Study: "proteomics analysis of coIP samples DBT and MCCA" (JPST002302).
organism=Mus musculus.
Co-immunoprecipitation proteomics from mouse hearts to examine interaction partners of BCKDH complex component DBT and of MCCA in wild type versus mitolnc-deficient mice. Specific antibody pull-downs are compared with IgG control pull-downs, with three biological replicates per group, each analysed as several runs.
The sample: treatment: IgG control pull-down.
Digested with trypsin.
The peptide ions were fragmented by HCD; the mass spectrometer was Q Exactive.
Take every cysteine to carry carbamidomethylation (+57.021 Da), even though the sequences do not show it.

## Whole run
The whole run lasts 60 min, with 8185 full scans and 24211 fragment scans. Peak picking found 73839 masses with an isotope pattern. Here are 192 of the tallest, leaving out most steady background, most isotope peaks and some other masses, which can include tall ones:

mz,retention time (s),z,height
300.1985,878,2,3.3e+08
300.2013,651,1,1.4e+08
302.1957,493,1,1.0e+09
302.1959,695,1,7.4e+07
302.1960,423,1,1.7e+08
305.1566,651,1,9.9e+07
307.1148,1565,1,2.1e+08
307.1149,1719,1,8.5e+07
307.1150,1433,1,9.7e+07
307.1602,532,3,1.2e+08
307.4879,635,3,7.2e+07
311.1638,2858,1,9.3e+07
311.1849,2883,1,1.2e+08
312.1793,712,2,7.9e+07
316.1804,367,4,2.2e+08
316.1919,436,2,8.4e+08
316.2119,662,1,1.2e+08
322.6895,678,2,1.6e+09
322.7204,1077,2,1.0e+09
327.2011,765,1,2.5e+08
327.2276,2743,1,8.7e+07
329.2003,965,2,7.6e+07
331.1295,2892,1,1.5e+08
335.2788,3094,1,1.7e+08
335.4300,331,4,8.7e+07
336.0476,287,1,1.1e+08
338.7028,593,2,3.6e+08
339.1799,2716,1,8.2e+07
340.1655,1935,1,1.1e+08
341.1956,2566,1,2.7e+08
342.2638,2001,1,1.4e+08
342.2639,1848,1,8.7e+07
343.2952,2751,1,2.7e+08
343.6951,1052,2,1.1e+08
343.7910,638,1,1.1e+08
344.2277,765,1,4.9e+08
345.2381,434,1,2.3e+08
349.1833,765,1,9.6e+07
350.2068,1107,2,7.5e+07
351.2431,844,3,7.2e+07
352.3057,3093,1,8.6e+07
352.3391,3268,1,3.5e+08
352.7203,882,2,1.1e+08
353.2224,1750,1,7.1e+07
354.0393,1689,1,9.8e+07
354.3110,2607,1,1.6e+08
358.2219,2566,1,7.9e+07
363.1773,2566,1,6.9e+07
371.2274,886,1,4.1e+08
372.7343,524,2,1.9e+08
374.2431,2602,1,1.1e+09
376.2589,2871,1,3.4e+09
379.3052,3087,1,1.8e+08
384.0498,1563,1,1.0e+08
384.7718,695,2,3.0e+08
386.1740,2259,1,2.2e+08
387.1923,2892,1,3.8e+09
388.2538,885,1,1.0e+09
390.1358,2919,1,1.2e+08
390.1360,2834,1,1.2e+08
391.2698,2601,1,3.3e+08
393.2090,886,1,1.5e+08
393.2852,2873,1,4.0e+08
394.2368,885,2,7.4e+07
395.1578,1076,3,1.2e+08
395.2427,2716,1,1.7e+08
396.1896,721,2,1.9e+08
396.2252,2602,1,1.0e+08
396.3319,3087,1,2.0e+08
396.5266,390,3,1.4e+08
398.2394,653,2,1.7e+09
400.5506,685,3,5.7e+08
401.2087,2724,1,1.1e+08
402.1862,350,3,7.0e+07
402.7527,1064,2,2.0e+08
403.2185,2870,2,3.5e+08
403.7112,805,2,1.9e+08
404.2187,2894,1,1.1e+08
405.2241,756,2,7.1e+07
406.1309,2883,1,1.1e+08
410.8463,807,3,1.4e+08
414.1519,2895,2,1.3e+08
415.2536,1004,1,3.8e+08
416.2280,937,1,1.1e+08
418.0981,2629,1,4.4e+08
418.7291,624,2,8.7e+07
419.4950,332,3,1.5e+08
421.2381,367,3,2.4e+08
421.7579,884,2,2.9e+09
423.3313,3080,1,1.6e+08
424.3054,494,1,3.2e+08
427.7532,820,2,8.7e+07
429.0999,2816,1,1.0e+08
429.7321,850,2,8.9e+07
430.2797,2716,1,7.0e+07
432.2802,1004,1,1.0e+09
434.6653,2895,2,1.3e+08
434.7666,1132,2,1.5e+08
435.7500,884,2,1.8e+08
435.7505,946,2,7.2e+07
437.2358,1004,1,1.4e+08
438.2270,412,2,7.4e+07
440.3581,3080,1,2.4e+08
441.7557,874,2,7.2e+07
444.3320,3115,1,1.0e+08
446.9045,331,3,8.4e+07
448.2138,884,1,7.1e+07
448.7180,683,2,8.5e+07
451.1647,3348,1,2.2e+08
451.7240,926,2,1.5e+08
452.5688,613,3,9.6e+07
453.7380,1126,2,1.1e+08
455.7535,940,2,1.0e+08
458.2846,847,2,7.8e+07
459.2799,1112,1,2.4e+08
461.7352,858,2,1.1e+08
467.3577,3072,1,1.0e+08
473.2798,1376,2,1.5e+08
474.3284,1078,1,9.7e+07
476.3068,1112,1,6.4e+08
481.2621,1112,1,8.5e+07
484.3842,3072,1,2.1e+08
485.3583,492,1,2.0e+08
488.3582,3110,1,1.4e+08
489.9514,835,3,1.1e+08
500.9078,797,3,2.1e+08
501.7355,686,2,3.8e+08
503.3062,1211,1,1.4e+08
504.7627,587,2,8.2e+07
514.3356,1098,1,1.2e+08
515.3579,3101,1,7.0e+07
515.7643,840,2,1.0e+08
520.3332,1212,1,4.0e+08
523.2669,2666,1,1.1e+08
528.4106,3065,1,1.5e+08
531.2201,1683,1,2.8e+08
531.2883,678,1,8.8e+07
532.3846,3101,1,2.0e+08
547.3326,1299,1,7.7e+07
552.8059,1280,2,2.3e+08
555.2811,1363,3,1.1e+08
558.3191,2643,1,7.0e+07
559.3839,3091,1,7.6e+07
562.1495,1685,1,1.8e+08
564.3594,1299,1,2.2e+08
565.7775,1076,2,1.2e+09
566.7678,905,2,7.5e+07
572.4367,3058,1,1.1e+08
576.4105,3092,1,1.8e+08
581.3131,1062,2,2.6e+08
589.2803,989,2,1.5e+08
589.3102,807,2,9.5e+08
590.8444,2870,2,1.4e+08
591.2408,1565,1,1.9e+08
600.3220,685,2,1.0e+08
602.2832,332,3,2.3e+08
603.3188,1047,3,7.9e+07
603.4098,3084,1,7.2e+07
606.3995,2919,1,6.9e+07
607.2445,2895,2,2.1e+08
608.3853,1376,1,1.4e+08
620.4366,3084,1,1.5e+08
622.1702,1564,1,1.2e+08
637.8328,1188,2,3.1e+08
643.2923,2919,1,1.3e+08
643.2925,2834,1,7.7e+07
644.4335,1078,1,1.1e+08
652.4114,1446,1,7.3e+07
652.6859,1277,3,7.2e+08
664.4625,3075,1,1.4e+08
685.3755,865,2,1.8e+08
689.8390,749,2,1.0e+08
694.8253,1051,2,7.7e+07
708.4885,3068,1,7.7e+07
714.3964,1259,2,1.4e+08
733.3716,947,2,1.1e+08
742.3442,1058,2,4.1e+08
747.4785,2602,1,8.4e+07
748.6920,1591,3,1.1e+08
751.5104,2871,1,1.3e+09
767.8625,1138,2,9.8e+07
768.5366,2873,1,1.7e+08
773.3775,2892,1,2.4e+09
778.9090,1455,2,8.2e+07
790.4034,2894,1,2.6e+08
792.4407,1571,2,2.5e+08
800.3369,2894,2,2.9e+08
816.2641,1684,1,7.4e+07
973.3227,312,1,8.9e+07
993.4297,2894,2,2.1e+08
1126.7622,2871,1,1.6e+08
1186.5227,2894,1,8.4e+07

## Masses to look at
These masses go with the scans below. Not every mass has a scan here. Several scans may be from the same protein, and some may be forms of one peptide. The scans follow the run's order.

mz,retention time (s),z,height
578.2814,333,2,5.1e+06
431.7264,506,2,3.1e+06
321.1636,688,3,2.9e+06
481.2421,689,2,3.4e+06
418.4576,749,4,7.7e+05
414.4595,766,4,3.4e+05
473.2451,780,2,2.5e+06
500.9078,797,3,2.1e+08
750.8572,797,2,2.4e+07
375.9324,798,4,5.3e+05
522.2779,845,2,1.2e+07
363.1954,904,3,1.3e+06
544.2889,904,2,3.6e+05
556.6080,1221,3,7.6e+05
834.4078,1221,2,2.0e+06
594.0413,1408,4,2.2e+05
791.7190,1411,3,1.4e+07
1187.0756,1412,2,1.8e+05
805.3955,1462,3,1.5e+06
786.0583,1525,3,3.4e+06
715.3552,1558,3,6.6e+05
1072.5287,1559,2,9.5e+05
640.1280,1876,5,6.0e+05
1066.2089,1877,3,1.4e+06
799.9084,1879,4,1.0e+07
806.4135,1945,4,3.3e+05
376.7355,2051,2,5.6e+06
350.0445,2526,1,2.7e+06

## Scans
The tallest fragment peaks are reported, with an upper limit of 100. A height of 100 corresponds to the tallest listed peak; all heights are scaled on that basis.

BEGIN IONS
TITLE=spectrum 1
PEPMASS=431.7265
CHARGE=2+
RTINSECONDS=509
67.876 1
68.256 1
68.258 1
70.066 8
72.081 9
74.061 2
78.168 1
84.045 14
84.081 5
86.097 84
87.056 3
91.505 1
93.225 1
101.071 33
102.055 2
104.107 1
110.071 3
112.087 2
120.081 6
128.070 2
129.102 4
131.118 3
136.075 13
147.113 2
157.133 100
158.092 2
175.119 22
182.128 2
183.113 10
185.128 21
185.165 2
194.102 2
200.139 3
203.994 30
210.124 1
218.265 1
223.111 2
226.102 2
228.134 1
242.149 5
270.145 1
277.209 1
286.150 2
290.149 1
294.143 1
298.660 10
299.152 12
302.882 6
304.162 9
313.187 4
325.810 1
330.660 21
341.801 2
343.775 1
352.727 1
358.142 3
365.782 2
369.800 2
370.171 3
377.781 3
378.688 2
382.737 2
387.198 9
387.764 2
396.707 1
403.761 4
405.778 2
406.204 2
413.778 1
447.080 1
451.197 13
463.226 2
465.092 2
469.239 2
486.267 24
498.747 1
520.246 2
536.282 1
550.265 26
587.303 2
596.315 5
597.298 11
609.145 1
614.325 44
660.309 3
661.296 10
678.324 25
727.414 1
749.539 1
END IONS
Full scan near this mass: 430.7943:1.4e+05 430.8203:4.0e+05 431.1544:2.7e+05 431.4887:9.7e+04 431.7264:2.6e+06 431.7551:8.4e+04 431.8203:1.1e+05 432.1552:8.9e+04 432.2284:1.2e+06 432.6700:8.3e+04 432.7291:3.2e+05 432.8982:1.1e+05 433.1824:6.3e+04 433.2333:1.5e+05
Proposed sequence: ALQVM[+15.9949]ER (confidence 95%)
Protein: Small ribosomal subunit protein mS27 (Mrps27, Q8BK72)
Fragment annotation:
- 72.081: imm V
- 84.045: imm E-H2O
- 86.097: imm L/I
- 101.071: imm Q
- 102.055: imm E
- 112.087: imm R-NH3
- 157.133: a(2)
- 158.092: y(1)-NH3
- 175.119: y(1)
- 185.128: b(2)
- 200.139: QV-CO internal
- 228.134: QV internal
- 242.149: LQ internal
- 286.150: y(2)-H2O
- 304.162: y(2)
- 313.187: b(3)
- 330.660: y(5)-H2O++
- 387.198: y(6)-H2O++
- 451.197: y(3)
- 486.267: y(4)-CH4SO
- 550.265: y(4)
- 614.325: y(5)-CH4SO
- 660.309: y(5)-H2O
- 661.296: y(5)-NH3
- 678.324: y(5)
- 727.414: y(6)-CH4SO

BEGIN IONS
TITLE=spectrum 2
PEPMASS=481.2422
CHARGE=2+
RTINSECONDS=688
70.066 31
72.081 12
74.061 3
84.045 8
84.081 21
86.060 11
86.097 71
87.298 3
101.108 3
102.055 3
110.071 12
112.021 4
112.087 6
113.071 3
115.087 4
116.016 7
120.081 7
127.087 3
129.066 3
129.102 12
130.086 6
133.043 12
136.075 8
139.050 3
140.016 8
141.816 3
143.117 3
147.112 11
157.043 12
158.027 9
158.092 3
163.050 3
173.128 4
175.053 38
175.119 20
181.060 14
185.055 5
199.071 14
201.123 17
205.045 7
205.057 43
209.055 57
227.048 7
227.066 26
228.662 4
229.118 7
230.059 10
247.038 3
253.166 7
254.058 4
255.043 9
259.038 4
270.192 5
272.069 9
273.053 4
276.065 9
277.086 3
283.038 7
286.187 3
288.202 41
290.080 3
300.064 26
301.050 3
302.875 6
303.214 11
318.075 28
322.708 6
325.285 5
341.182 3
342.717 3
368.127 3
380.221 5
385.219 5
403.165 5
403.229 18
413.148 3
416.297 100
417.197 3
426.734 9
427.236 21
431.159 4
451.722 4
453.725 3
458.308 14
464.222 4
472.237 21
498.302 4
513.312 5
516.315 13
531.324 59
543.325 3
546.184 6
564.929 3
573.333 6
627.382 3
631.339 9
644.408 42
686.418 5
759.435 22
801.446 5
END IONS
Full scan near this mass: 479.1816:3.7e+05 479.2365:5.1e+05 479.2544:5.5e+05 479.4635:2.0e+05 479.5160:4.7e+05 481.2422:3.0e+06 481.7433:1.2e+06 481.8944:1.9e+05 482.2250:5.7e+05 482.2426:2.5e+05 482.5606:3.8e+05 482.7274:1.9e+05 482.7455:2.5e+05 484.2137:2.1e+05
Proposed sequence: [+42.0106]-CDIDIRK (confidence 85%); alternatively anything else (confidence 15%)
Protein: Actin, alpha cardiac muscle 1 (Actc1, P68033) (or a close relative)
Fragment annotation:
- 84.081: imm K-NH3
- 86.097: imm L/I
- 101.108: imm K
- 112.087: imm R-NH3
- 129.102: y(1)-H2O
- 130.086: y(1)-NH3
- 133.043: imm C(cam)
- 147.112: y(1)
- 175.053: a(1)
- 201.123: DI-CO internal
- 229.118: DI internal
- 270.192: IR internal
- 286.187: y(2)-NH3
- 290.080: a(2)
- 300.064: b(2)-H2O
- 303.214: y(2)
- 318.075: b(2)
- 322.708: y(5)++
- 380.221: y(6)++
- 385.219: DIR internal
- 403.165: a(3)
- 413.148: b(3)-H2O
- 416.297: y(3)
- 431.159: b(3)
- 472.237: precursor-H2O++
- 498.302: IDIR internal
- 513.312: y(4)-H2O
- 531.324: y(4)
- 546.184: b(4)
- 627.382: y(5)-NH3
- 644.408: y(5)
- 759.435: y(6)

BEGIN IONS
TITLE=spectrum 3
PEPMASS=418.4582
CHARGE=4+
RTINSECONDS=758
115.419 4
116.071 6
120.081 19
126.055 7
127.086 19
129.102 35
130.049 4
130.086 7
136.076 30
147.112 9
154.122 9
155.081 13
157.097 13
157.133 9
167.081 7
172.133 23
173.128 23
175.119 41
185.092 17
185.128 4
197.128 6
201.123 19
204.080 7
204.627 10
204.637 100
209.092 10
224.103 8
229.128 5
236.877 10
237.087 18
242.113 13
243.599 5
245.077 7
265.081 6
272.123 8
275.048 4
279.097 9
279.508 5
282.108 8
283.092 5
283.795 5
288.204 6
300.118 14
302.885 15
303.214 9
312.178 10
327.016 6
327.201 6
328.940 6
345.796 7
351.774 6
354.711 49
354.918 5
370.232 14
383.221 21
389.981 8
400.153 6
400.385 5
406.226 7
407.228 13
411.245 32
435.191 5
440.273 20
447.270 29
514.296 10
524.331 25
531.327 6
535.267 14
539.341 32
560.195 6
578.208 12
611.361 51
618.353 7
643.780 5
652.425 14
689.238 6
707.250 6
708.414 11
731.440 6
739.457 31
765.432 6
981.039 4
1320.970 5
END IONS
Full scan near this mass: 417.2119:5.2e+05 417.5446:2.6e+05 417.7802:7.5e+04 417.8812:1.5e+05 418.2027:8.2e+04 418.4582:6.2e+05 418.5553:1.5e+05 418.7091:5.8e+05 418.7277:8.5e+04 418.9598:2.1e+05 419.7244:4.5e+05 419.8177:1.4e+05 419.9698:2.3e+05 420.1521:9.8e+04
Proposed sequence: [+42.0106]-QEYDEAGPSIVHRK (confidence 85%); alternatively anything else (confidence 15%)
Protein: Actin, alpha cardiac muscle 1 (Actc1, P68033) (or a close relative)
Fragment annotation:
- 129.102: y(1)-H2O
- 130.086: y(1)-NH3
- 136.076: imm Y
- 147.112: y(1)
- 224.103: GPS-H2O internal
- 242.113: GPS internal
- 272.123: a(2)
- 279.508: y(7)+++
- 282.108: b(2)-H2O
- 283.092: b(2)-NH3
- 300.118: b(2)
- 303.214: y(2)
- 370.232: y(6)++
- 435.191: a(3)
- 440.273: y(3)
- 447.270: y(8)++
- 539.341: y(4)
- 560.195: b(4)-H2O
- 578.208: b(4)
- 652.425: y(5)
- 689.238: b(5)-H2O
- 707.250: b(5)
- 739.457: y(6)

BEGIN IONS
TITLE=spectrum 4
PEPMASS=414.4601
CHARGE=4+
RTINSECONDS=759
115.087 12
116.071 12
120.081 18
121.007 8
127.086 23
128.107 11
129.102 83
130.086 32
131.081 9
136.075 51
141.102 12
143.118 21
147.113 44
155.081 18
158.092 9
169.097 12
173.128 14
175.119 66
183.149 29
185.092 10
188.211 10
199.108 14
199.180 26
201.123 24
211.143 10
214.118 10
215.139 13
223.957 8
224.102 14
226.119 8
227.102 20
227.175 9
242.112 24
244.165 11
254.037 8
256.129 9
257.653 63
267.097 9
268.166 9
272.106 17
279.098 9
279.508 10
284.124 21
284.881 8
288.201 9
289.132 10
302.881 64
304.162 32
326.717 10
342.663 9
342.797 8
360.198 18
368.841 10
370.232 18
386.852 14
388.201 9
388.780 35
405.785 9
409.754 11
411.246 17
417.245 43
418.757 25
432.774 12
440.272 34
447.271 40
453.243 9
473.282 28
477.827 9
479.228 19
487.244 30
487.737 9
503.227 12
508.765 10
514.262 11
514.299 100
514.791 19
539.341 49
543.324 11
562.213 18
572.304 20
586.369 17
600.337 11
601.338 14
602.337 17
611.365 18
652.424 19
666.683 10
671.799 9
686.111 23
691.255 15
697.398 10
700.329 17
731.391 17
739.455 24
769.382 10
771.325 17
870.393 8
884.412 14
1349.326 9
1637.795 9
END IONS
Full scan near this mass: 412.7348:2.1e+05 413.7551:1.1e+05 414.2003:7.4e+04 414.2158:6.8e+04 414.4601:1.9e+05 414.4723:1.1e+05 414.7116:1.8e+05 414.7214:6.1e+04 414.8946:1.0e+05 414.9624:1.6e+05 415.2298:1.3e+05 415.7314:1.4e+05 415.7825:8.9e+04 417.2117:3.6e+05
Relative to scan 3, the neutral mass is about 15.99 Da lighter. Recurring here: scan 3's y(1), y(3), y(4), y(5), y(6), y(6)++, y(7)+++ and y(8)++. Shifted by that mass: that scan's b(2) to 284.124, b(4) to 562.213, b(5) to 691.255.
Proposed sequence: [+26.0157]-QEYDEAGPSIVHRK (confidence 90%)
Protein: Actin, alpha cardiac muscle 1 (Actc1, P68033) (or a close relative)
Fragment annotation:
- 127.086: a(1)
- 129.102: y(1)-H2O
- 130.086: y(1)-NH3
- 136.075: imm Y
- 147.113: y(1)
- 155.081: b(1)
- 224.102: GPS-H2O internal
- 226.119: AGP internal
- 242.112: GPS internal
- 256.129: a(2)
- 267.097: b(2)-NH3
- 279.508: y(7)+++
- 284.124: b(2)
- 326.717: y(5)++
- 370.232: y(6)++
- 409.754: y(7)-H2O++
- 418.757: y(7)++
- 440.272: y(3)
- 447.271: y(8)++
- 539.341: y(4)
- 562.213: b(4)
- 652.424: y(5)
- 691.255: b(5)
- 739.455: y(6)

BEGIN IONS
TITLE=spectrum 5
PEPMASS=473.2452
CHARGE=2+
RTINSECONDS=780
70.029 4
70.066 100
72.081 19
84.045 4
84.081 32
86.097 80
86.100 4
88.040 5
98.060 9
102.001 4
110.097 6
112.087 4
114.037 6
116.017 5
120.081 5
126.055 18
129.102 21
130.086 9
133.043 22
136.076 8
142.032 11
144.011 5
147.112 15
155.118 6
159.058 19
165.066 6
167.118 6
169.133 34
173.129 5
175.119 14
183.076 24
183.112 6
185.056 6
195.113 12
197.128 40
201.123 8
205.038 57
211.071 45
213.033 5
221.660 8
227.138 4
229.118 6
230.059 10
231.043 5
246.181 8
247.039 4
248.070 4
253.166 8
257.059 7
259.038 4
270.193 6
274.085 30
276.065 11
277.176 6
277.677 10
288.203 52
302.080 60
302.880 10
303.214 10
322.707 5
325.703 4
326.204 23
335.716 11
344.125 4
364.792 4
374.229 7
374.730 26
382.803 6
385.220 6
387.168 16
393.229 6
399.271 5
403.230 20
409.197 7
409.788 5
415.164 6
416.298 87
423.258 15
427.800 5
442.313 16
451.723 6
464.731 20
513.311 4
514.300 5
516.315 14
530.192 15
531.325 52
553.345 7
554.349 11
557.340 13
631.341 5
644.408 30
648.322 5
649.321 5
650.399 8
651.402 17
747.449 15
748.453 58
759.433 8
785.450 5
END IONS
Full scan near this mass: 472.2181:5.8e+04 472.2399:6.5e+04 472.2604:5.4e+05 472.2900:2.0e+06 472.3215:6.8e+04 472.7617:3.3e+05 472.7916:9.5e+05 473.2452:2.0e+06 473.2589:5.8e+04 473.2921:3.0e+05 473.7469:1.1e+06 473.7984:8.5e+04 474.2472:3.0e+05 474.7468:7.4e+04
Compared with scan 2, this peptide measures about 15.99 Da lighter. Shared peaks include scan 2's y(1), y(2), y(3), y(4), y(5), y(5)++ and y(6). Shifted by that mass: that scan's b(2) to 302.080, b(3) to 415.164, b(4) to 530.192.
Proposed sequence: [+26.0157]-CDIDIRK (confidence 65%); alternatively anything else (confidence 35%)
Protein: Actin, alpha cardiac muscle 1 (Actc1, P68033) (or a close relative), if the peptide is right
Fragment annotation:
- 84.081: imm K-NH3
- 86.097: imm L/I
- 88.040: imm D
- 112.087: imm R-NH3
- 129.102: y(1)-H2O
- 130.086: y(1)-NH3
- 133.043: imm C(cam)
- 147.112: y(1)
- 159.058: a(1)
- 274.085: a(2)
- 302.080: b(2)
- 303.214: y(2)
- 322.707: y(5)++
- 385.220: DIR internal
- 387.168: a(3)
- 399.271: y(3)-NH3
- 415.164: b(3)
- 416.298: y(3)
- 464.731: precursor-NH3++
- 513.311: y(4)-H2O
- 514.300: y(4)-NH3
- 530.192: b(4)
- 531.325: y(4)
- 644.408: y(5)
- 759.433: y(6)

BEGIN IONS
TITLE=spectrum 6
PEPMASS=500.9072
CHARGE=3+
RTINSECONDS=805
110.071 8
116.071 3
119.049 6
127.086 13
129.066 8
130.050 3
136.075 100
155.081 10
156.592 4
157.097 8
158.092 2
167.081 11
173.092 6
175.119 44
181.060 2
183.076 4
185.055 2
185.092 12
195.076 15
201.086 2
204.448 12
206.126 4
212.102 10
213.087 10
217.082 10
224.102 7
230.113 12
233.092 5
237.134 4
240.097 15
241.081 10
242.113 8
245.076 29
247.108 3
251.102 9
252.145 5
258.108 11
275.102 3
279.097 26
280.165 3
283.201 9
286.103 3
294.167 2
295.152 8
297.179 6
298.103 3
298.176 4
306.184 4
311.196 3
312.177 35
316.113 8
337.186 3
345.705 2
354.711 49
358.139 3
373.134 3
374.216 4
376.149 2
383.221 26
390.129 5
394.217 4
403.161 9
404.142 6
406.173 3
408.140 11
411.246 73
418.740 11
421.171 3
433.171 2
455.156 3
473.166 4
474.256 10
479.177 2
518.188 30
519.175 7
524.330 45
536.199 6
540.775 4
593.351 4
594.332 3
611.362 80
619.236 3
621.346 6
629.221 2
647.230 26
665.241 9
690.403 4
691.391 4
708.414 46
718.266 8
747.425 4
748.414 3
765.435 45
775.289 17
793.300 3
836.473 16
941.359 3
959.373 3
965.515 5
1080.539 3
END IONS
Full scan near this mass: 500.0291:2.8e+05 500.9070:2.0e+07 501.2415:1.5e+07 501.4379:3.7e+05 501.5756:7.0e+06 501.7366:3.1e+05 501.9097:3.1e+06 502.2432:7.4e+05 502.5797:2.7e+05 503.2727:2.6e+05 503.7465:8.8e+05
Proposed sequence: QEYDEAGPSIVHR (confidence 99%)
Protein: Actin, alpha cardiac muscle 1 (Actc1, P68033) (or a close relative)
Fragment annotation:
- 110.071: imm H
- 127.086: GP-CO internal
- 129.066: AG internal
- 136.075: imm Y
- 155.081: GP internal
- 156.592: y(2)++
- 157.097: PS-CO internal
- 158.092: y(1)-NH3
- 167.081: PS-H2O internal
- 173.092: EA-CO internal
- 175.119: y(1)
- 183.076: EA-H2O internal
- 185.092: PS internal
- 201.086: EA internal
- 206.126: y(3)++
- 217.082: DE-CO internal
- 224.102: GPS-H2O internal
- 230.113: a(2)
- 237.134: VH internal
- 240.097: b(2)-H2O
- 241.081: b(2)-NH3
- 242.113: GPS internal
- 245.076: DE internal
- 251.102: YD-CO internal
- 258.108: b(2)
- 279.097: YD internal
- 280.165: PSI-H2O internal
- 294.167: y(2)-H2O
- 295.152: y(2)-NH3
- 297.179: y(5)-H2O++
- 298.103: DEA-H2O internal
- 298.176: PSI internal
- 306.184: y(5)++
- 312.177: y(2)
- 316.113: DEA internal
- 345.705: y(6)-H2O++
- 354.711: y(6)++
- 373.134: DEAG internal
- 374.216: y(7)-H2O++
- 383.221: y(7)++
- 390.129: EYD-H2O internal
- 394.217: y(3)-NH3
- 403.161: b(3)-H2O
- 404.142: b(3)-NH3
- 408.140: EYD internal
- 411.246: y(3)
- 418.740: y(8)++
- 421.171: b(3)
- 474.256: y(9)-H2O++
- 479.177: YDEA internal
- 518.188: b(4)-H2O
- 519.175: b(4)-NH3
- 524.330: y(4)
- 536.199: b(4)
- 540.775: y(10)++
- 593.351: y(5)-H2O
- 594.332: y(5)-NH3
- 611.362: y(5)
- 647.230: b(5)-H2O
- 665.241: b(5)
- 690.403: y(6)-H2O
- 691.391: y(6)-NH3
- 708.414: y(6)
- 718.266: b(6)-H2O
- 747.425: y(7)-H2O
- 748.414: y(7)-NH3
- 765.435: y(7)
- 775.289: b(7)-H2O
- 793.300: b(7)
- 836.473: y(8)
- 959.373: b(9)-H2O
- 965.515: y(9)
- 1080.539: y(10)

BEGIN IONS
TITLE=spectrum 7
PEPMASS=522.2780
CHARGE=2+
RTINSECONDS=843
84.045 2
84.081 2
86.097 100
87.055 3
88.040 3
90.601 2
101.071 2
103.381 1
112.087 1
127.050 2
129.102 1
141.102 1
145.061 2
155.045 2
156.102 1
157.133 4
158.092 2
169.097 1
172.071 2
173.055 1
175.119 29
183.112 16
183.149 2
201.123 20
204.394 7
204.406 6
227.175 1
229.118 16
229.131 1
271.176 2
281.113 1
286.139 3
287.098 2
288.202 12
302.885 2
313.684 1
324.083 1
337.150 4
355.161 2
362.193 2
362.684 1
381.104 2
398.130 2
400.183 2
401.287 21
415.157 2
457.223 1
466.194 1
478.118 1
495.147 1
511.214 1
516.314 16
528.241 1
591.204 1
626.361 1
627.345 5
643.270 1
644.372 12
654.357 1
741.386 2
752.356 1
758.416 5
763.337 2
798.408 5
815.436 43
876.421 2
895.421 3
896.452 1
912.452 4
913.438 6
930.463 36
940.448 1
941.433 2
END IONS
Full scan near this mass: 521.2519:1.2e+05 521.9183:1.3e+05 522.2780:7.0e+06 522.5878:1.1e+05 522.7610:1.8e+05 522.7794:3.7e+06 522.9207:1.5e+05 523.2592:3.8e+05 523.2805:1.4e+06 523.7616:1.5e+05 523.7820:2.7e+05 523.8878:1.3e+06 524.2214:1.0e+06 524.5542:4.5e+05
Proposed sequence: LDGNQDLIR (confidence 99%)
Protein: Isocitrate dehydrogenase [NADP], mitochondrial (Idh2, P54071)
Fragment annotation:
- 84.045: imm Q-NH3
- 86.097: imm L/I
- 87.055: imm N
- 88.040: imm D
- 101.071: imm Q
- 112.087: imm R-NH3
- 145.061: DG-CO internal
- 158.092: y(1)-NH3
- 172.071: GN internal
- 173.055: DG internal
- 175.119: y(1)
- 201.123: a(2)
- 227.175: LI internal
- 229.118: b(2)
- 271.176: y(2)-NH3
- 286.139: b(3)
- 287.098: DGN internal
- 288.202: y(2)
- 313.684: y(5)-H2O++
- 400.183: b(4)
- 401.287: y(3)
- 415.157: DGNQ internal
- 457.223: y(8)-NH3++
- 511.214: b(5)-NH3
- 516.314: y(4)
- 528.241: b(5)
- 626.361: y(5)-H2O
- 627.345: y(5)-NH3
- 643.270: b(6)
- 644.372: y(5)
- 741.386: y(6)-NH3
- 758.416: y(6)
- 798.408: y(7)-NH3
- 815.436: y(7)
- 912.452: y(8)-H2O
- 913.438: y(8)-NH3
- 930.463: y(8)

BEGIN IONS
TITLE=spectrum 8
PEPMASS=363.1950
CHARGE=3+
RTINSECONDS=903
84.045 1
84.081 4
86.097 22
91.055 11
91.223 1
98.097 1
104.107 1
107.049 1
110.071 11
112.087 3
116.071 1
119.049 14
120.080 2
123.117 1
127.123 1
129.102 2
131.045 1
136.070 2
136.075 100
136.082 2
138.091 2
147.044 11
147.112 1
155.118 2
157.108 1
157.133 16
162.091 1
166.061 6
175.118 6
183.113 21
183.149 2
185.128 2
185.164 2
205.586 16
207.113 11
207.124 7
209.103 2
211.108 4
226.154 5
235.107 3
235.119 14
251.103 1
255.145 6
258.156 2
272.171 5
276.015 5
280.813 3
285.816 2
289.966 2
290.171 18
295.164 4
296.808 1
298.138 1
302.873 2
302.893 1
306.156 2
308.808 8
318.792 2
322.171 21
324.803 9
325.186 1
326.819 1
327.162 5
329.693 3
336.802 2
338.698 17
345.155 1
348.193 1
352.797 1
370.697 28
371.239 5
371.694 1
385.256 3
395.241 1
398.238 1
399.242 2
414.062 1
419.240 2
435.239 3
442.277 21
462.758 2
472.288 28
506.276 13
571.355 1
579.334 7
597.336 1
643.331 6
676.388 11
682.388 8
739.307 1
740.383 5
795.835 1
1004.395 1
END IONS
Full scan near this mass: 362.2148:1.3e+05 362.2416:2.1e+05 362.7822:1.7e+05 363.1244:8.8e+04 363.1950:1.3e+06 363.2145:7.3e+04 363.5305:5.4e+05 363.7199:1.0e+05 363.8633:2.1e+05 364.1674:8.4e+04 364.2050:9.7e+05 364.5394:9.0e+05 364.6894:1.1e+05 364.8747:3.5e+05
Proposed sequence: YALPHAIM[+15.9949]R (confidence 99%)
Protein: Actin, alpha cardiac muscle 1 (Actc1, P68033) (or a close relative)
Fragment annotation:
- 86.097: imm L/I
- 110.071: imm H
- 112.087: imm R-NH3
- 136.075: imm Y
- 157.108: y(1)-H2O
- 175.118: y(1)
- 207.113: a(2)
- 235.107: b(2)
- 258.156: y(2)-CH4SO
- 290.171: y(5)-CH4SO++
- 306.156: PHA internal
- 322.171: y(5)++
- 338.698: y(6)-CH4SO++
- 348.193: b(3)
- 370.697: y(6)++
- 371.239: y(3)-CH4SO
- 419.240: ALPH internal
- 435.239: y(3)
- 442.277: y(4)-CH4SO
- 462.758: y(8)++
- 506.276: y(4)
- 579.334: y(5)-CH4SO
- 643.331: y(5)
- 676.388: y(6)-CH4SO
- 740.383: y(6)

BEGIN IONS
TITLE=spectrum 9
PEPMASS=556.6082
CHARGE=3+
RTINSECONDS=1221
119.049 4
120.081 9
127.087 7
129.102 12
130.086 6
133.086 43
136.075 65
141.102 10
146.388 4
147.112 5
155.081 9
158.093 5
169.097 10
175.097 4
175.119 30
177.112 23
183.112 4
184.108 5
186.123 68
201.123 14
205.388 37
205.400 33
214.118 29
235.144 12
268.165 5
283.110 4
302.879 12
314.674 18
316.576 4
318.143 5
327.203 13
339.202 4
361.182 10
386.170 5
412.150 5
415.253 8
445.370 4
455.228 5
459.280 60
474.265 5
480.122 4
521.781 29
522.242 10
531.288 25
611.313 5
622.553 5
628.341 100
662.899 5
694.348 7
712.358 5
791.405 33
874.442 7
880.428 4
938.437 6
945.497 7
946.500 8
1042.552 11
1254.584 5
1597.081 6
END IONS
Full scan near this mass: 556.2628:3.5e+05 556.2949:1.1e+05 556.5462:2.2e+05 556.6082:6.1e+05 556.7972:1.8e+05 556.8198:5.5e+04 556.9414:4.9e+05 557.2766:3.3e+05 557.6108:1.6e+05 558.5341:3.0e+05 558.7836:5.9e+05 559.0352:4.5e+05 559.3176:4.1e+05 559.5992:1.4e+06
Proposed sequence: NVLSGGTTM[+15.9949]YPGIADR (confidence 99%)
Protein: Actin, alpha cardiac muscle 1 (Actc1, P68033) (or a close relative)
Fragment annotation:
- 127.087: PG-CO internal
- 136.075: imm Y
- 155.081: PG internal
- 158.093: y(1)-NH3
- 175.119: y(1)
- 183.112: LS-H2O internal
- 186.123: a(2)
- 201.123: LS internal
- 214.118: b(2)
- 268.165: PGI internal
- 314.674: y(6)++
- 318.143: YPG internal
- 327.203: b(3)
- 339.202: PGIA internal
- 361.182: y(3)
- 412.150: TM[+15.9949]Y internal
- 474.265: y(4)
- 531.288: y(5)
- 611.313: b(7)-H2O
- 628.341: y(6)
- 712.358: b(8)-H2O
- 791.405: y(7)
- 874.442: y(8)-CH4SO
- 938.437: y(8)
- 1254.584: y(12)

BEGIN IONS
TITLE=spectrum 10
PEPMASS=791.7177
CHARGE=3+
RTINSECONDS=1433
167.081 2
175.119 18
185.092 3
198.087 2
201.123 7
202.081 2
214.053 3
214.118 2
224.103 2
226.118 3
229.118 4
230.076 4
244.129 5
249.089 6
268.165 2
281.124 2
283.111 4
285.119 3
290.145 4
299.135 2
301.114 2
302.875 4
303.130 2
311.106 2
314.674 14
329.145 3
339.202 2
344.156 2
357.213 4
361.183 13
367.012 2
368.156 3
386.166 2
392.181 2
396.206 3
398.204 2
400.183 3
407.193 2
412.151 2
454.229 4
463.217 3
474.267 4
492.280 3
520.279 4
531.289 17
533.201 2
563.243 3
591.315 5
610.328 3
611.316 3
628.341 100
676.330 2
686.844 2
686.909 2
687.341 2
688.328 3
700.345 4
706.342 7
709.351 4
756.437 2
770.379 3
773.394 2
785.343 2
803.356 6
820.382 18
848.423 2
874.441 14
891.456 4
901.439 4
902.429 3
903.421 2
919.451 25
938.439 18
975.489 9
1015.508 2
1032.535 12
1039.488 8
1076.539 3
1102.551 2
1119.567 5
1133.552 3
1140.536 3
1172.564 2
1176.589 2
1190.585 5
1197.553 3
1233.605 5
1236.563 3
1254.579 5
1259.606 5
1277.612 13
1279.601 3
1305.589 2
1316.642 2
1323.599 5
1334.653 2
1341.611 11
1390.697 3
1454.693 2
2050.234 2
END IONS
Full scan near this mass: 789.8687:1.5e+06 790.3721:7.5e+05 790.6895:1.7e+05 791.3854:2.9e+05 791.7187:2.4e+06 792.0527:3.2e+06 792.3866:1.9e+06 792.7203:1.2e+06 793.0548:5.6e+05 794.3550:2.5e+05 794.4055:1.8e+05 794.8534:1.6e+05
Proposed sequence: [+42.0106]-KDLYANTALSGGTTM[+15.9949]YPGIADR (confidence 98%)
Protein: a variant or close relative of Actin, alpha cardiac muscle 1 (Actc1, P68033)
Fragment annotation:
- 175.119: y(1)
- 201.123: LS internal
- 202.081: SGG internal
- 229.118: DL internal
- 249.089: TM[+15.9949] internal
- 268.165: PGI internal
- 283.111: M[+15.9949]Y-CO internal
- 290.145: y(2)
- 303.130: SGGT internal
- 311.106: M[+15.9949]Y internal
- 314.674: y(6)++
- 339.202: PGIA internal
- 344.156: y(3)-NH3
- 361.183: y(3)
- 392.181: DLY internal
- 396.206: y(7)++
- 412.151: TM[+15.9949]Y internal
- 454.229: PGIAD internal
- 463.217: DLYA internal
- 474.267: y(4)
- 531.289: y(5)
- 610.328: y(6)-H2O
- 611.316: y(6)-NH3
- 628.341: y(6)
- 709.351: b(14)-H2O++
- 773.394: y(7)-H2O
- 874.441: y(8)-CH4SO
- 891.456: a(8)
- 901.439: b(8)-H2O
- 902.429: b(8)-NH3
- 919.451: b(8)
- 938.439: y(8)
- 975.489: y(9)-CH4SO
- 1015.508: b(9)-NH3
- 1032.535: b(9)
- 1039.488: y(9)
- 1076.539: y(10)-CH4SO
- 1119.567: b(10)
- 1133.552: y(11)-CH4SO
- 1140.536: y(10)
- 1176.589: b(11)
- 1190.585: y(12)-CH4SO
- 1197.553: y(11)
- 1233.605: b(12)
- 1236.563: y(12)-H2O
- 1254.579: y(12)
- 1277.612: y(13)-CH4SO
- 1316.642: b(13)-H2O
- 1323.599: y(13)-H2O
- 1334.653: b(13)
- 1341.611: y(13)
- 1390.697: y(14)-CH4SO
- 1454.693: y(14)

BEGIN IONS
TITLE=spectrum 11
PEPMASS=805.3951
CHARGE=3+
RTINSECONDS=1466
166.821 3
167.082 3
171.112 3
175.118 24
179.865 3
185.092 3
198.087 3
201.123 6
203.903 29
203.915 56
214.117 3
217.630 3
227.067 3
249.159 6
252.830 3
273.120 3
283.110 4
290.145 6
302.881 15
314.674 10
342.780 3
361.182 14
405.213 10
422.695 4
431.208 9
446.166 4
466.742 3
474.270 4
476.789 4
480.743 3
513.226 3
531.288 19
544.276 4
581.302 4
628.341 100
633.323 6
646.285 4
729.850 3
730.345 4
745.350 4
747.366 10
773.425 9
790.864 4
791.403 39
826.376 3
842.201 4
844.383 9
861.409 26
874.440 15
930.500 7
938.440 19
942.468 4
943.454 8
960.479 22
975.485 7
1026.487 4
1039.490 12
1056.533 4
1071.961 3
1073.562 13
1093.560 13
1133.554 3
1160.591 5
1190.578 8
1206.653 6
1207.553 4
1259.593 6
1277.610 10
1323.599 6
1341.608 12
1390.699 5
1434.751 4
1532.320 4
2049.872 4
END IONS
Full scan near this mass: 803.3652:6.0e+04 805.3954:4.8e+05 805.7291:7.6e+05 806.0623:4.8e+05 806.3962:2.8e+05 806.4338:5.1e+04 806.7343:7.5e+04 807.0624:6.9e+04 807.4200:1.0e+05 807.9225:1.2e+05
Against scan 9, the neutral mass is about 746.36 Da heavier. Shared peaks include that scan's y(1), y(3), y(4), y(5), y(6), y(6)++, y(7) and y(8). Shifted by that mass: scan 9's b(2) to 960.479 (b(8) here), b(3) to 1073.562 (b(9) here).
Proposed sequence: [+42.0106]-KDLYANNVLSGGTTM[+15.9949]YPGIADR (confidence 95%); alternatively K[+42.0106]DLYANNVLSGGTTM[+15.9949]YPGIADR (confidence 5%)
The fragments leave the site open.
Protein: Actin, alpha cardiac muscle 1 (Actc1, P68033) (or a close relative)
Fragment annotation, assuming the first:
- 171.112: b(1)
- 175.118: y(1)
- 201.123: LS internal
- 214.117: NV internal
- 273.120: y(2)-NH3
- 290.145: y(2)
- 314.674: y(6)++
- 361.182: y(3)
- 422.695: b(7)-NH3++
- 431.208: b(7)++
- 474.270: y(4)
- 480.743: b(8)++
- 531.288: y(5)
- 544.276: b(4)-H2O
- 628.341: y(6)
- 633.323: b(5)
- 730.345: b(6)-NH3
- 747.366: b(6)
- 791.403: y(7)
- 844.383: b(7)-NH3
- 861.409: b(7)
- 874.440: y(8)-CH4SO
- 938.440: y(8)
- 942.468: b(8)-H2O
- 943.454: b(8)-NH3
- 960.479: b(8)
- 975.485: y(9)-CH4SO
- 1039.490: y(9)
- 1056.533: b(9)-NH3
- 1073.562: b(9)
- 1133.554: y(11)-CH4SO
- 1160.591: b(10)
- 1190.578: y(12)-CH4SO
- 1277.610: y(13)-CH4SO
- 1323.599: y(13)-H2O
- 1341.608: y(13)
- 1390.699: y(14)-CH4SO

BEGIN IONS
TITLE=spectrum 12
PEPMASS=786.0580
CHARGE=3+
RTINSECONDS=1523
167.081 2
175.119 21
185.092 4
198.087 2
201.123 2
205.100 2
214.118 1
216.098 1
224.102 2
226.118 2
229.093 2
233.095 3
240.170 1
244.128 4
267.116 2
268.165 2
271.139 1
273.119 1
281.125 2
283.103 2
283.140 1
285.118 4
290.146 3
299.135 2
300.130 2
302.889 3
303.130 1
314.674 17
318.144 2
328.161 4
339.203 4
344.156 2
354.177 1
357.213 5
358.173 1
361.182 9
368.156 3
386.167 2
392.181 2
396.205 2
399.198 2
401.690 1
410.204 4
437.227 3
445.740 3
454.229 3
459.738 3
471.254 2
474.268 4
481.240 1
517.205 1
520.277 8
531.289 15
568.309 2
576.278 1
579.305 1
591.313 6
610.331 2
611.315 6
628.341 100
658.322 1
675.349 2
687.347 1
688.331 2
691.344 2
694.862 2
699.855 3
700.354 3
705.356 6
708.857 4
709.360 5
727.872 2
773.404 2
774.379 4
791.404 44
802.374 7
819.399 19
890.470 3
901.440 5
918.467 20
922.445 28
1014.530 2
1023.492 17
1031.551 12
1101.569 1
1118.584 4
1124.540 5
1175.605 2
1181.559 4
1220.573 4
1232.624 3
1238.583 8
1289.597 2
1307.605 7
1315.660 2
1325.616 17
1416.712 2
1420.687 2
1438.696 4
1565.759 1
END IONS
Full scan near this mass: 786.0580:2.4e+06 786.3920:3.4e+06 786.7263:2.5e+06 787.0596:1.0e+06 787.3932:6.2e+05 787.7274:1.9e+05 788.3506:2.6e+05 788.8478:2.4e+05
Compared with scan 11, this peptide measures about 58.01 Da lighter. Shared peaks include that scan's y(1), y(2), y(3), y(4), y(5), y(6), y(6)++ and y(7).
Proposed sequence: KDLYANNVLSGGTTMYPGIADR (confidence 99%)
Protein: Actin, alpha cardiac muscle 1 (Actc1, P68033) (or a close relative)
Fragment annotation:
- 175.119: y(1)
- 198.087: GGT-H2O internal
- 201.123: LS internal
- 205.100: TM-CO internal
- 214.118: NV internal
- 216.098: GGT internal
- 226.118: b(2)-H2O
- 229.093: NN internal
- 233.095: TM internal
- 244.128: b(2)
- 268.165: PGI internal
- 273.119: y(2)-NH3
- 290.146: y(2)
- 300.130: ANN internal
- 303.130: SGGT internal
- 314.674: y(6)++
- 318.144: YPG internal
- 328.161: NNV internal
- 339.203: b(3)-H2O
- 344.156: y(3)-NH3
- 357.213: b(3)
- 361.182: y(3)
- 392.181: DLY internal
- 396.205: y(7)++
- 399.198: ANNV internal
- 401.690: b(7)-NH3++
- 410.204: b(7)++
- 454.229: PGIAD internal
- 459.738: b(8)++
- 474.268: y(4)
- 520.277: b(4)
- 531.289: y(5)
- 579.305: b(11)-H2O++
- 591.313: b(5)
- 610.331: y(6)-H2O
- 611.315: y(6)-NH3
- 628.341: y(6)
- 687.347: b(6)-H2O
- 688.331: b(6)-NH3
- 705.356: b(6)
- 708.857: b(14)-H2O++
- 709.360: b(14)-H2O++ isotope
- 774.379: y(7)-NH3
- 791.404: y(7)
- 802.374: b(7)-NH3
- 819.399: b(7)
- 890.470: a(8)
- 901.440: b(8)-NH3
- 918.467: b(8)
- 922.445: y(8)
- 1014.530: b(9)-NH3
- 1023.492: y(9)
- 1031.551: b(9)
- 1118.584: b(10)
- 1124.540: y(10)
- 1175.605: b(11)
- 1181.559: y(11)
- 1220.573: y(12)-H2O
- 1232.624: b(12)
- 1238.583: y(12)
- 1307.605: y(13)-H2O
- 1315.660: b(13)-H2O
- 1325.616: y(13)
- 1416.712: b(14)-H2O
- 1420.687: y(14)-H2O
- 1438.696: y(14)
- 1565.759: b(15)

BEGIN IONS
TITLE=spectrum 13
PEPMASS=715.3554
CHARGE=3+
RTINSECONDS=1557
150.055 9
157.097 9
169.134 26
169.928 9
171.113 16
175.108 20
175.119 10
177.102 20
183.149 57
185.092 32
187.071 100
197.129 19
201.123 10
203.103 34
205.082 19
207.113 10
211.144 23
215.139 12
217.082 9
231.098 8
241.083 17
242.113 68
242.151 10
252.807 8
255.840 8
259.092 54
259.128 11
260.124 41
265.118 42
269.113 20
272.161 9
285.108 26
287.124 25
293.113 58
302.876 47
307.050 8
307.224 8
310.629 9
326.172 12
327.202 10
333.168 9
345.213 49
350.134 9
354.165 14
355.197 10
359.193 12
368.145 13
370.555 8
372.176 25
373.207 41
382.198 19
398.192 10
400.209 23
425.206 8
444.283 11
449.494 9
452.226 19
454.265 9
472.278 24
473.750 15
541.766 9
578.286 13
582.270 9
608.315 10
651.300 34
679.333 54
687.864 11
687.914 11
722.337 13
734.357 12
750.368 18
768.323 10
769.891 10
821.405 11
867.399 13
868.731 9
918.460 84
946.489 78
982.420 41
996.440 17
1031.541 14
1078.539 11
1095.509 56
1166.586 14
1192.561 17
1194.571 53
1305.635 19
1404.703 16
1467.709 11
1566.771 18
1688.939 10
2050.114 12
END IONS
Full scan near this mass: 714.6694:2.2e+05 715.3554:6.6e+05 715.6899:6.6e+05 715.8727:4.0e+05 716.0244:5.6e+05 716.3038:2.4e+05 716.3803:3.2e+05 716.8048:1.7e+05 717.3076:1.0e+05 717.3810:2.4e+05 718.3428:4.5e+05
Proposed sequence: TTGIVLDSGDGVTHNVPIYEG (confidence 90%)
Protein: Actin, alpha cardiac muscle 1 (Actc1, P68033) (or a close relative)
Fragment annotation:
- 175.108: a(2)
- 185.092: b(2)-H2O
- 187.071: y(2)-H2O
- 203.103: b(2)
- 205.082: y(2)
- 242.113: b(3)-H2O
- 260.124: b(3)
- 272.161: TGI internal
- 345.213: a(4)
- 350.134: y(3)-H2O
- 355.197: b(4)-H2O
- 368.145: y(3)
- 373.207: b(4)
- 444.283: a(5)
- 452.226: VTHN internal
- 454.265: b(5)-H2O
- 472.278: b(5)
- 578.286: y(5)
- 679.333: y(13)++
- 734.357: b(15)++
- 1467.709: b(15)
- 1566.771: b(16)

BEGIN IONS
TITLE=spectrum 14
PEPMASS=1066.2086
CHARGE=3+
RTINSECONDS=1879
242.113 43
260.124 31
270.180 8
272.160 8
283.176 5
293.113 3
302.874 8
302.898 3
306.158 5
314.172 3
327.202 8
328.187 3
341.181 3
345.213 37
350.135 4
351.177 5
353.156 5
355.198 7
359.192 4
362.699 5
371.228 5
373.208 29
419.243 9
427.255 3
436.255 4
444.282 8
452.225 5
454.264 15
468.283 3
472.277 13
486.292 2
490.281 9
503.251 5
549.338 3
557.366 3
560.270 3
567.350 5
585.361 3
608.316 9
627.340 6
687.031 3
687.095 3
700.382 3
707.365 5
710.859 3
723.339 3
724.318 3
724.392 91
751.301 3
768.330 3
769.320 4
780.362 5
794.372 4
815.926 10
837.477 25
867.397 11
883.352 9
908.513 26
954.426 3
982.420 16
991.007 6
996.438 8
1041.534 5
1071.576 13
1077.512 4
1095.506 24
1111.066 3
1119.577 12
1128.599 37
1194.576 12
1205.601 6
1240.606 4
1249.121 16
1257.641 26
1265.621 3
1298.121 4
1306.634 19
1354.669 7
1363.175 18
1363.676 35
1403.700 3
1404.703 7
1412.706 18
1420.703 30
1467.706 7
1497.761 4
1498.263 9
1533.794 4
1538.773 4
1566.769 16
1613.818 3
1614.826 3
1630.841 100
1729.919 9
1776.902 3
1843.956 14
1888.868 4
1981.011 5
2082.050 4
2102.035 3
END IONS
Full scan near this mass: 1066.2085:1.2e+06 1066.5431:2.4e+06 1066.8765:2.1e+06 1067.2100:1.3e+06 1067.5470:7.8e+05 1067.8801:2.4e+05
Relative to scan 13, this peptide measures about 1052.56 Da heavier. Recurring here: scan 13's b(3), b(4), b(5), b(15) and b(16). Moved by the same mass, divided by the ion's charge: scan 13's y(2) to 1257.641 (y(11) here), y(3) to 1420.703 (y(12) here), y(5) to 1630.841 (y(14) here), y(13)++ to 1205.601 (y(22)++ here).
Proposed sequence: TTGIVLDSGDGVTHNVPIYEGYALPHAIMR (confidence 99%)
Protein: Actin, alpha cardiac muscle 1 (Actc1, P68033) (or a close relative)
Fragment annotation:
- 242.113: b(3)-H2O
- 260.124: b(3)
- 270.180: GIV internal
- 272.160: TGI internal
- 293.113: YE internal
- 306.158: y(2)
- 314.172: y(5)++
- 328.187: VLD internal
- 345.213: a(4)
- 350.135: YEG internal
- 351.177: HNV internal
- 353.156: THN internal
- 355.198: b(4)-H2O
- 362.699: y(6)++
- 371.228: TGIV internal
- 373.208: b(4)
- 419.243: y(3)
- 444.282: a(5)
- 452.225: VTHN internal
- 454.264: b(5)-H2O
- 472.277: b(5)
- 490.281: y(4)
- 503.251: PIYE internal
- 557.366: a(6)
- 560.270: PIYEG internal
- 567.350: b(6)-H2O
- 585.361: b(6)
- 627.340: y(5)
- 700.382: b(7)
- 707.365: y(6)-NH3
- 710.859: y(12)++
- 723.339: PIYEGY internal
- 724.392: y(6)
- 815.926: y(14)++
- 837.477: y(7)
- 908.513: y(8)
- 991.007: y(17)++
- 1041.534: y(18)++
- 1071.576: y(9)
- 1111.066: y(20)-NH3++
- 1119.577: y(20)++
- 1128.599: y(10)
- 1205.601: y(22)++
- 1240.606: y(11)-NH3
- 1249.121: y(23)++
- 1257.641: y(11)
- 1298.121: y(24)-NH3++
- 1306.634: y(24)++
- 1354.669: y(25)-NH3++
- 1363.175: y(25)++
- 1363.676: y(25)++ isotope
- 1412.706: y(26)++
- 1420.703: y(12)
- 1467.706: b(15)
- 1497.761: y(28)++
- 1498.263: y(28)++ isotope
- 1533.794: y(13)
- 1538.773: a(16)
- 1566.769: b(16)
- 1613.818: y(14)-NH3
- 1614.826: y(14)-NH3 isotope
- 1630.841: y(14)
- 1729.919: y(15)
- 1776.902: b(18)
- 1843.956: y(16)
- 1981.011: y(17)
- 2082.050: y(18)

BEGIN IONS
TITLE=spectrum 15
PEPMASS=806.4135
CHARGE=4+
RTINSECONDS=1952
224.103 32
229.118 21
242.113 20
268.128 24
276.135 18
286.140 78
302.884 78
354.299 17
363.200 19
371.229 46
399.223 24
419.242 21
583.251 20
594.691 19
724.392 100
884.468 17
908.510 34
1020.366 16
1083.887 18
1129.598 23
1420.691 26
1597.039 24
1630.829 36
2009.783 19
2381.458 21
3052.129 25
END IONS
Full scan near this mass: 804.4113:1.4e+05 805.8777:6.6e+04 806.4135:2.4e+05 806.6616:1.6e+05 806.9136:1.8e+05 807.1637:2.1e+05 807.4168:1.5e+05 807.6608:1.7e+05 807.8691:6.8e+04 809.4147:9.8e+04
Proposed sequence: [+26.0157]-TTGIVLDSGDGVTHNVPIYEGYALPHAIMR (confidence 40%); alternatively anything else (confidence 60%)
Protein: Actin, alpha cardiac muscle 1 (Actc1, P68033) (or a close relative), if the peptide is right
Fragment annotation:
- 229.118: b(2)
- 268.128: b(3)-H2O
- 286.140: b(3)
- 371.229: a(4)
- 399.223: b(4)
- 419.242: y(3)
- 724.392: y(6)
- 908.510: y(8)
- 1420.691: y(12)
- 1630.829: y(14)

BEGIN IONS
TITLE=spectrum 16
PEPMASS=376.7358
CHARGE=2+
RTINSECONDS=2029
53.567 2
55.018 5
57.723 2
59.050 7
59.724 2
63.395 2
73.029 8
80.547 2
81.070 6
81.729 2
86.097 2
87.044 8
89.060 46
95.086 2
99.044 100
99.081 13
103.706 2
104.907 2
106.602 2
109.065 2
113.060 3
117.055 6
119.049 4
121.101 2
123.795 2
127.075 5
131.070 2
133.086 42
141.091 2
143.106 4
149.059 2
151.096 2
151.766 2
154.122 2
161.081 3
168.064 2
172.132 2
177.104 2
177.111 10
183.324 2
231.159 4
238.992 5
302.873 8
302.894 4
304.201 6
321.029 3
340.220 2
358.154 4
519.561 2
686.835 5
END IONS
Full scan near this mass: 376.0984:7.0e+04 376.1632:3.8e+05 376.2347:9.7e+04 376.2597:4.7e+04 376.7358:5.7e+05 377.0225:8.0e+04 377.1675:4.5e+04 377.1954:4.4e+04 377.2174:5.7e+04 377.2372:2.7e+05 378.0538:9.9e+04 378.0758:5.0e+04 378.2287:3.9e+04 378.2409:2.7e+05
Proposed sequence: unidentified

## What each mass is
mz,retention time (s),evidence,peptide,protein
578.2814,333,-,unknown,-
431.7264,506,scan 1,ALQVM[+15.9949]ER,Mrps27
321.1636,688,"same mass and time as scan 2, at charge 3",[+42.0106]-CDIDIRK,Actc1 (or a close relative)
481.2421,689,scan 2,[+42.0106]-CDIDIRK,Actc1 (or a close relative)
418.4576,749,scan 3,[+42.0106]-QEYDEAGPSIVHRK,Actc1 (or a close relative)
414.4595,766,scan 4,[+26.0157]-QEYDEAGPSIVHRK,Actc1 (or a close relative)
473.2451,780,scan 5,[+26.0157]-CDIDIRK (uncertain),"Actc1 (or a close relative), if the peptide is right"
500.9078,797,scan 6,QEYDEAGPSIVHR,Actc1 (or a close relative)
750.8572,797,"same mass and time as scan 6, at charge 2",QEYDEAGPSIVHR,Actc1 (or a close relative)
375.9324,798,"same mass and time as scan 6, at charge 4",QEYDEAGPSIVHR,Actc1 (or a close relative)
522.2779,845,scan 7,LDGNQDLIR,Idh2
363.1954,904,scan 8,YALPHAIM[+15.9949]R,Actc1 (or a close relative)
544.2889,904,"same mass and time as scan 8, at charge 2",YALPHAIM[+15.9949]R,Actc1 (or a close relative)
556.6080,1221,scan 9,NVLSGGTTM[+15.9949]YPGIADR,Actc1 (or a close relative)
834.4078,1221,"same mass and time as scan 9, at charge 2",NVLSGGTTM[+15.9949]YPGIADR,Actc1 (or a close relative)
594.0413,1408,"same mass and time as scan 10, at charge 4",[+42.0106]-KDLYANTALSGGTTM[+15.9949]YPGIADR,a variant or close relative of Actc1
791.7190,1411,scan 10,[+42.0106]-KDLYANTALSGGTTM[+15.9949]YPGIADR,a variant or close relative of Actc1
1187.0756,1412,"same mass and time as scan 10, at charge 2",[+42.0106]-KDLYANTALSGGTTM[+15.9949]YPGIADR,a variant or close relative of Actc1
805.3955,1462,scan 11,[+42.0106]-KDLYANNVLSGGTTM[+15.9949]YPGIADR (site uncertain),Actc1 (or a close relative)
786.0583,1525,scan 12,KDLYANNVLSGGTTMYPGIADR,Actc1 (or a close relative)
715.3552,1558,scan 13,TTGIVLDSGDGVTHNVPIYEG,Actc1 (or a close relative)
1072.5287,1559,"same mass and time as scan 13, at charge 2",TTGIVLDSGDGVTHNVPIYEG,Actc1 (or a close relative)
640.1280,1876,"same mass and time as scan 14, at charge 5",TTGIVLDSGDGVTHNVPIYEGYALPHAIMR,Actc1 (or a close relative)
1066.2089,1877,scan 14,TTGIVLDSGDGVTHNVPIYEGYALPHAIMR,Actc1 (or a close relative)
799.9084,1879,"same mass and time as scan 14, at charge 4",TTGIVLDSGDGVTHNVPIYEGYALPHAIMR,Actc1 (or a close relative)
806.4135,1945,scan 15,[+26.0157]-TTGIVLDSGDGVTHNVPIYEGYALPHAIMR (only a guess),"Actc1 (or a close relative), if the peptide is right"
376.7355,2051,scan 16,unknown,-
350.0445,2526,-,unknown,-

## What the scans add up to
- Scans 2, 3, 4, 6, 8, 9, 10, 11, 12, 13 and 14: 9 peptides of Actin, alpha cardiac muscle 1 (Actc1, P68033) or of its close relatives. Scans 5 and 15 may belong here too.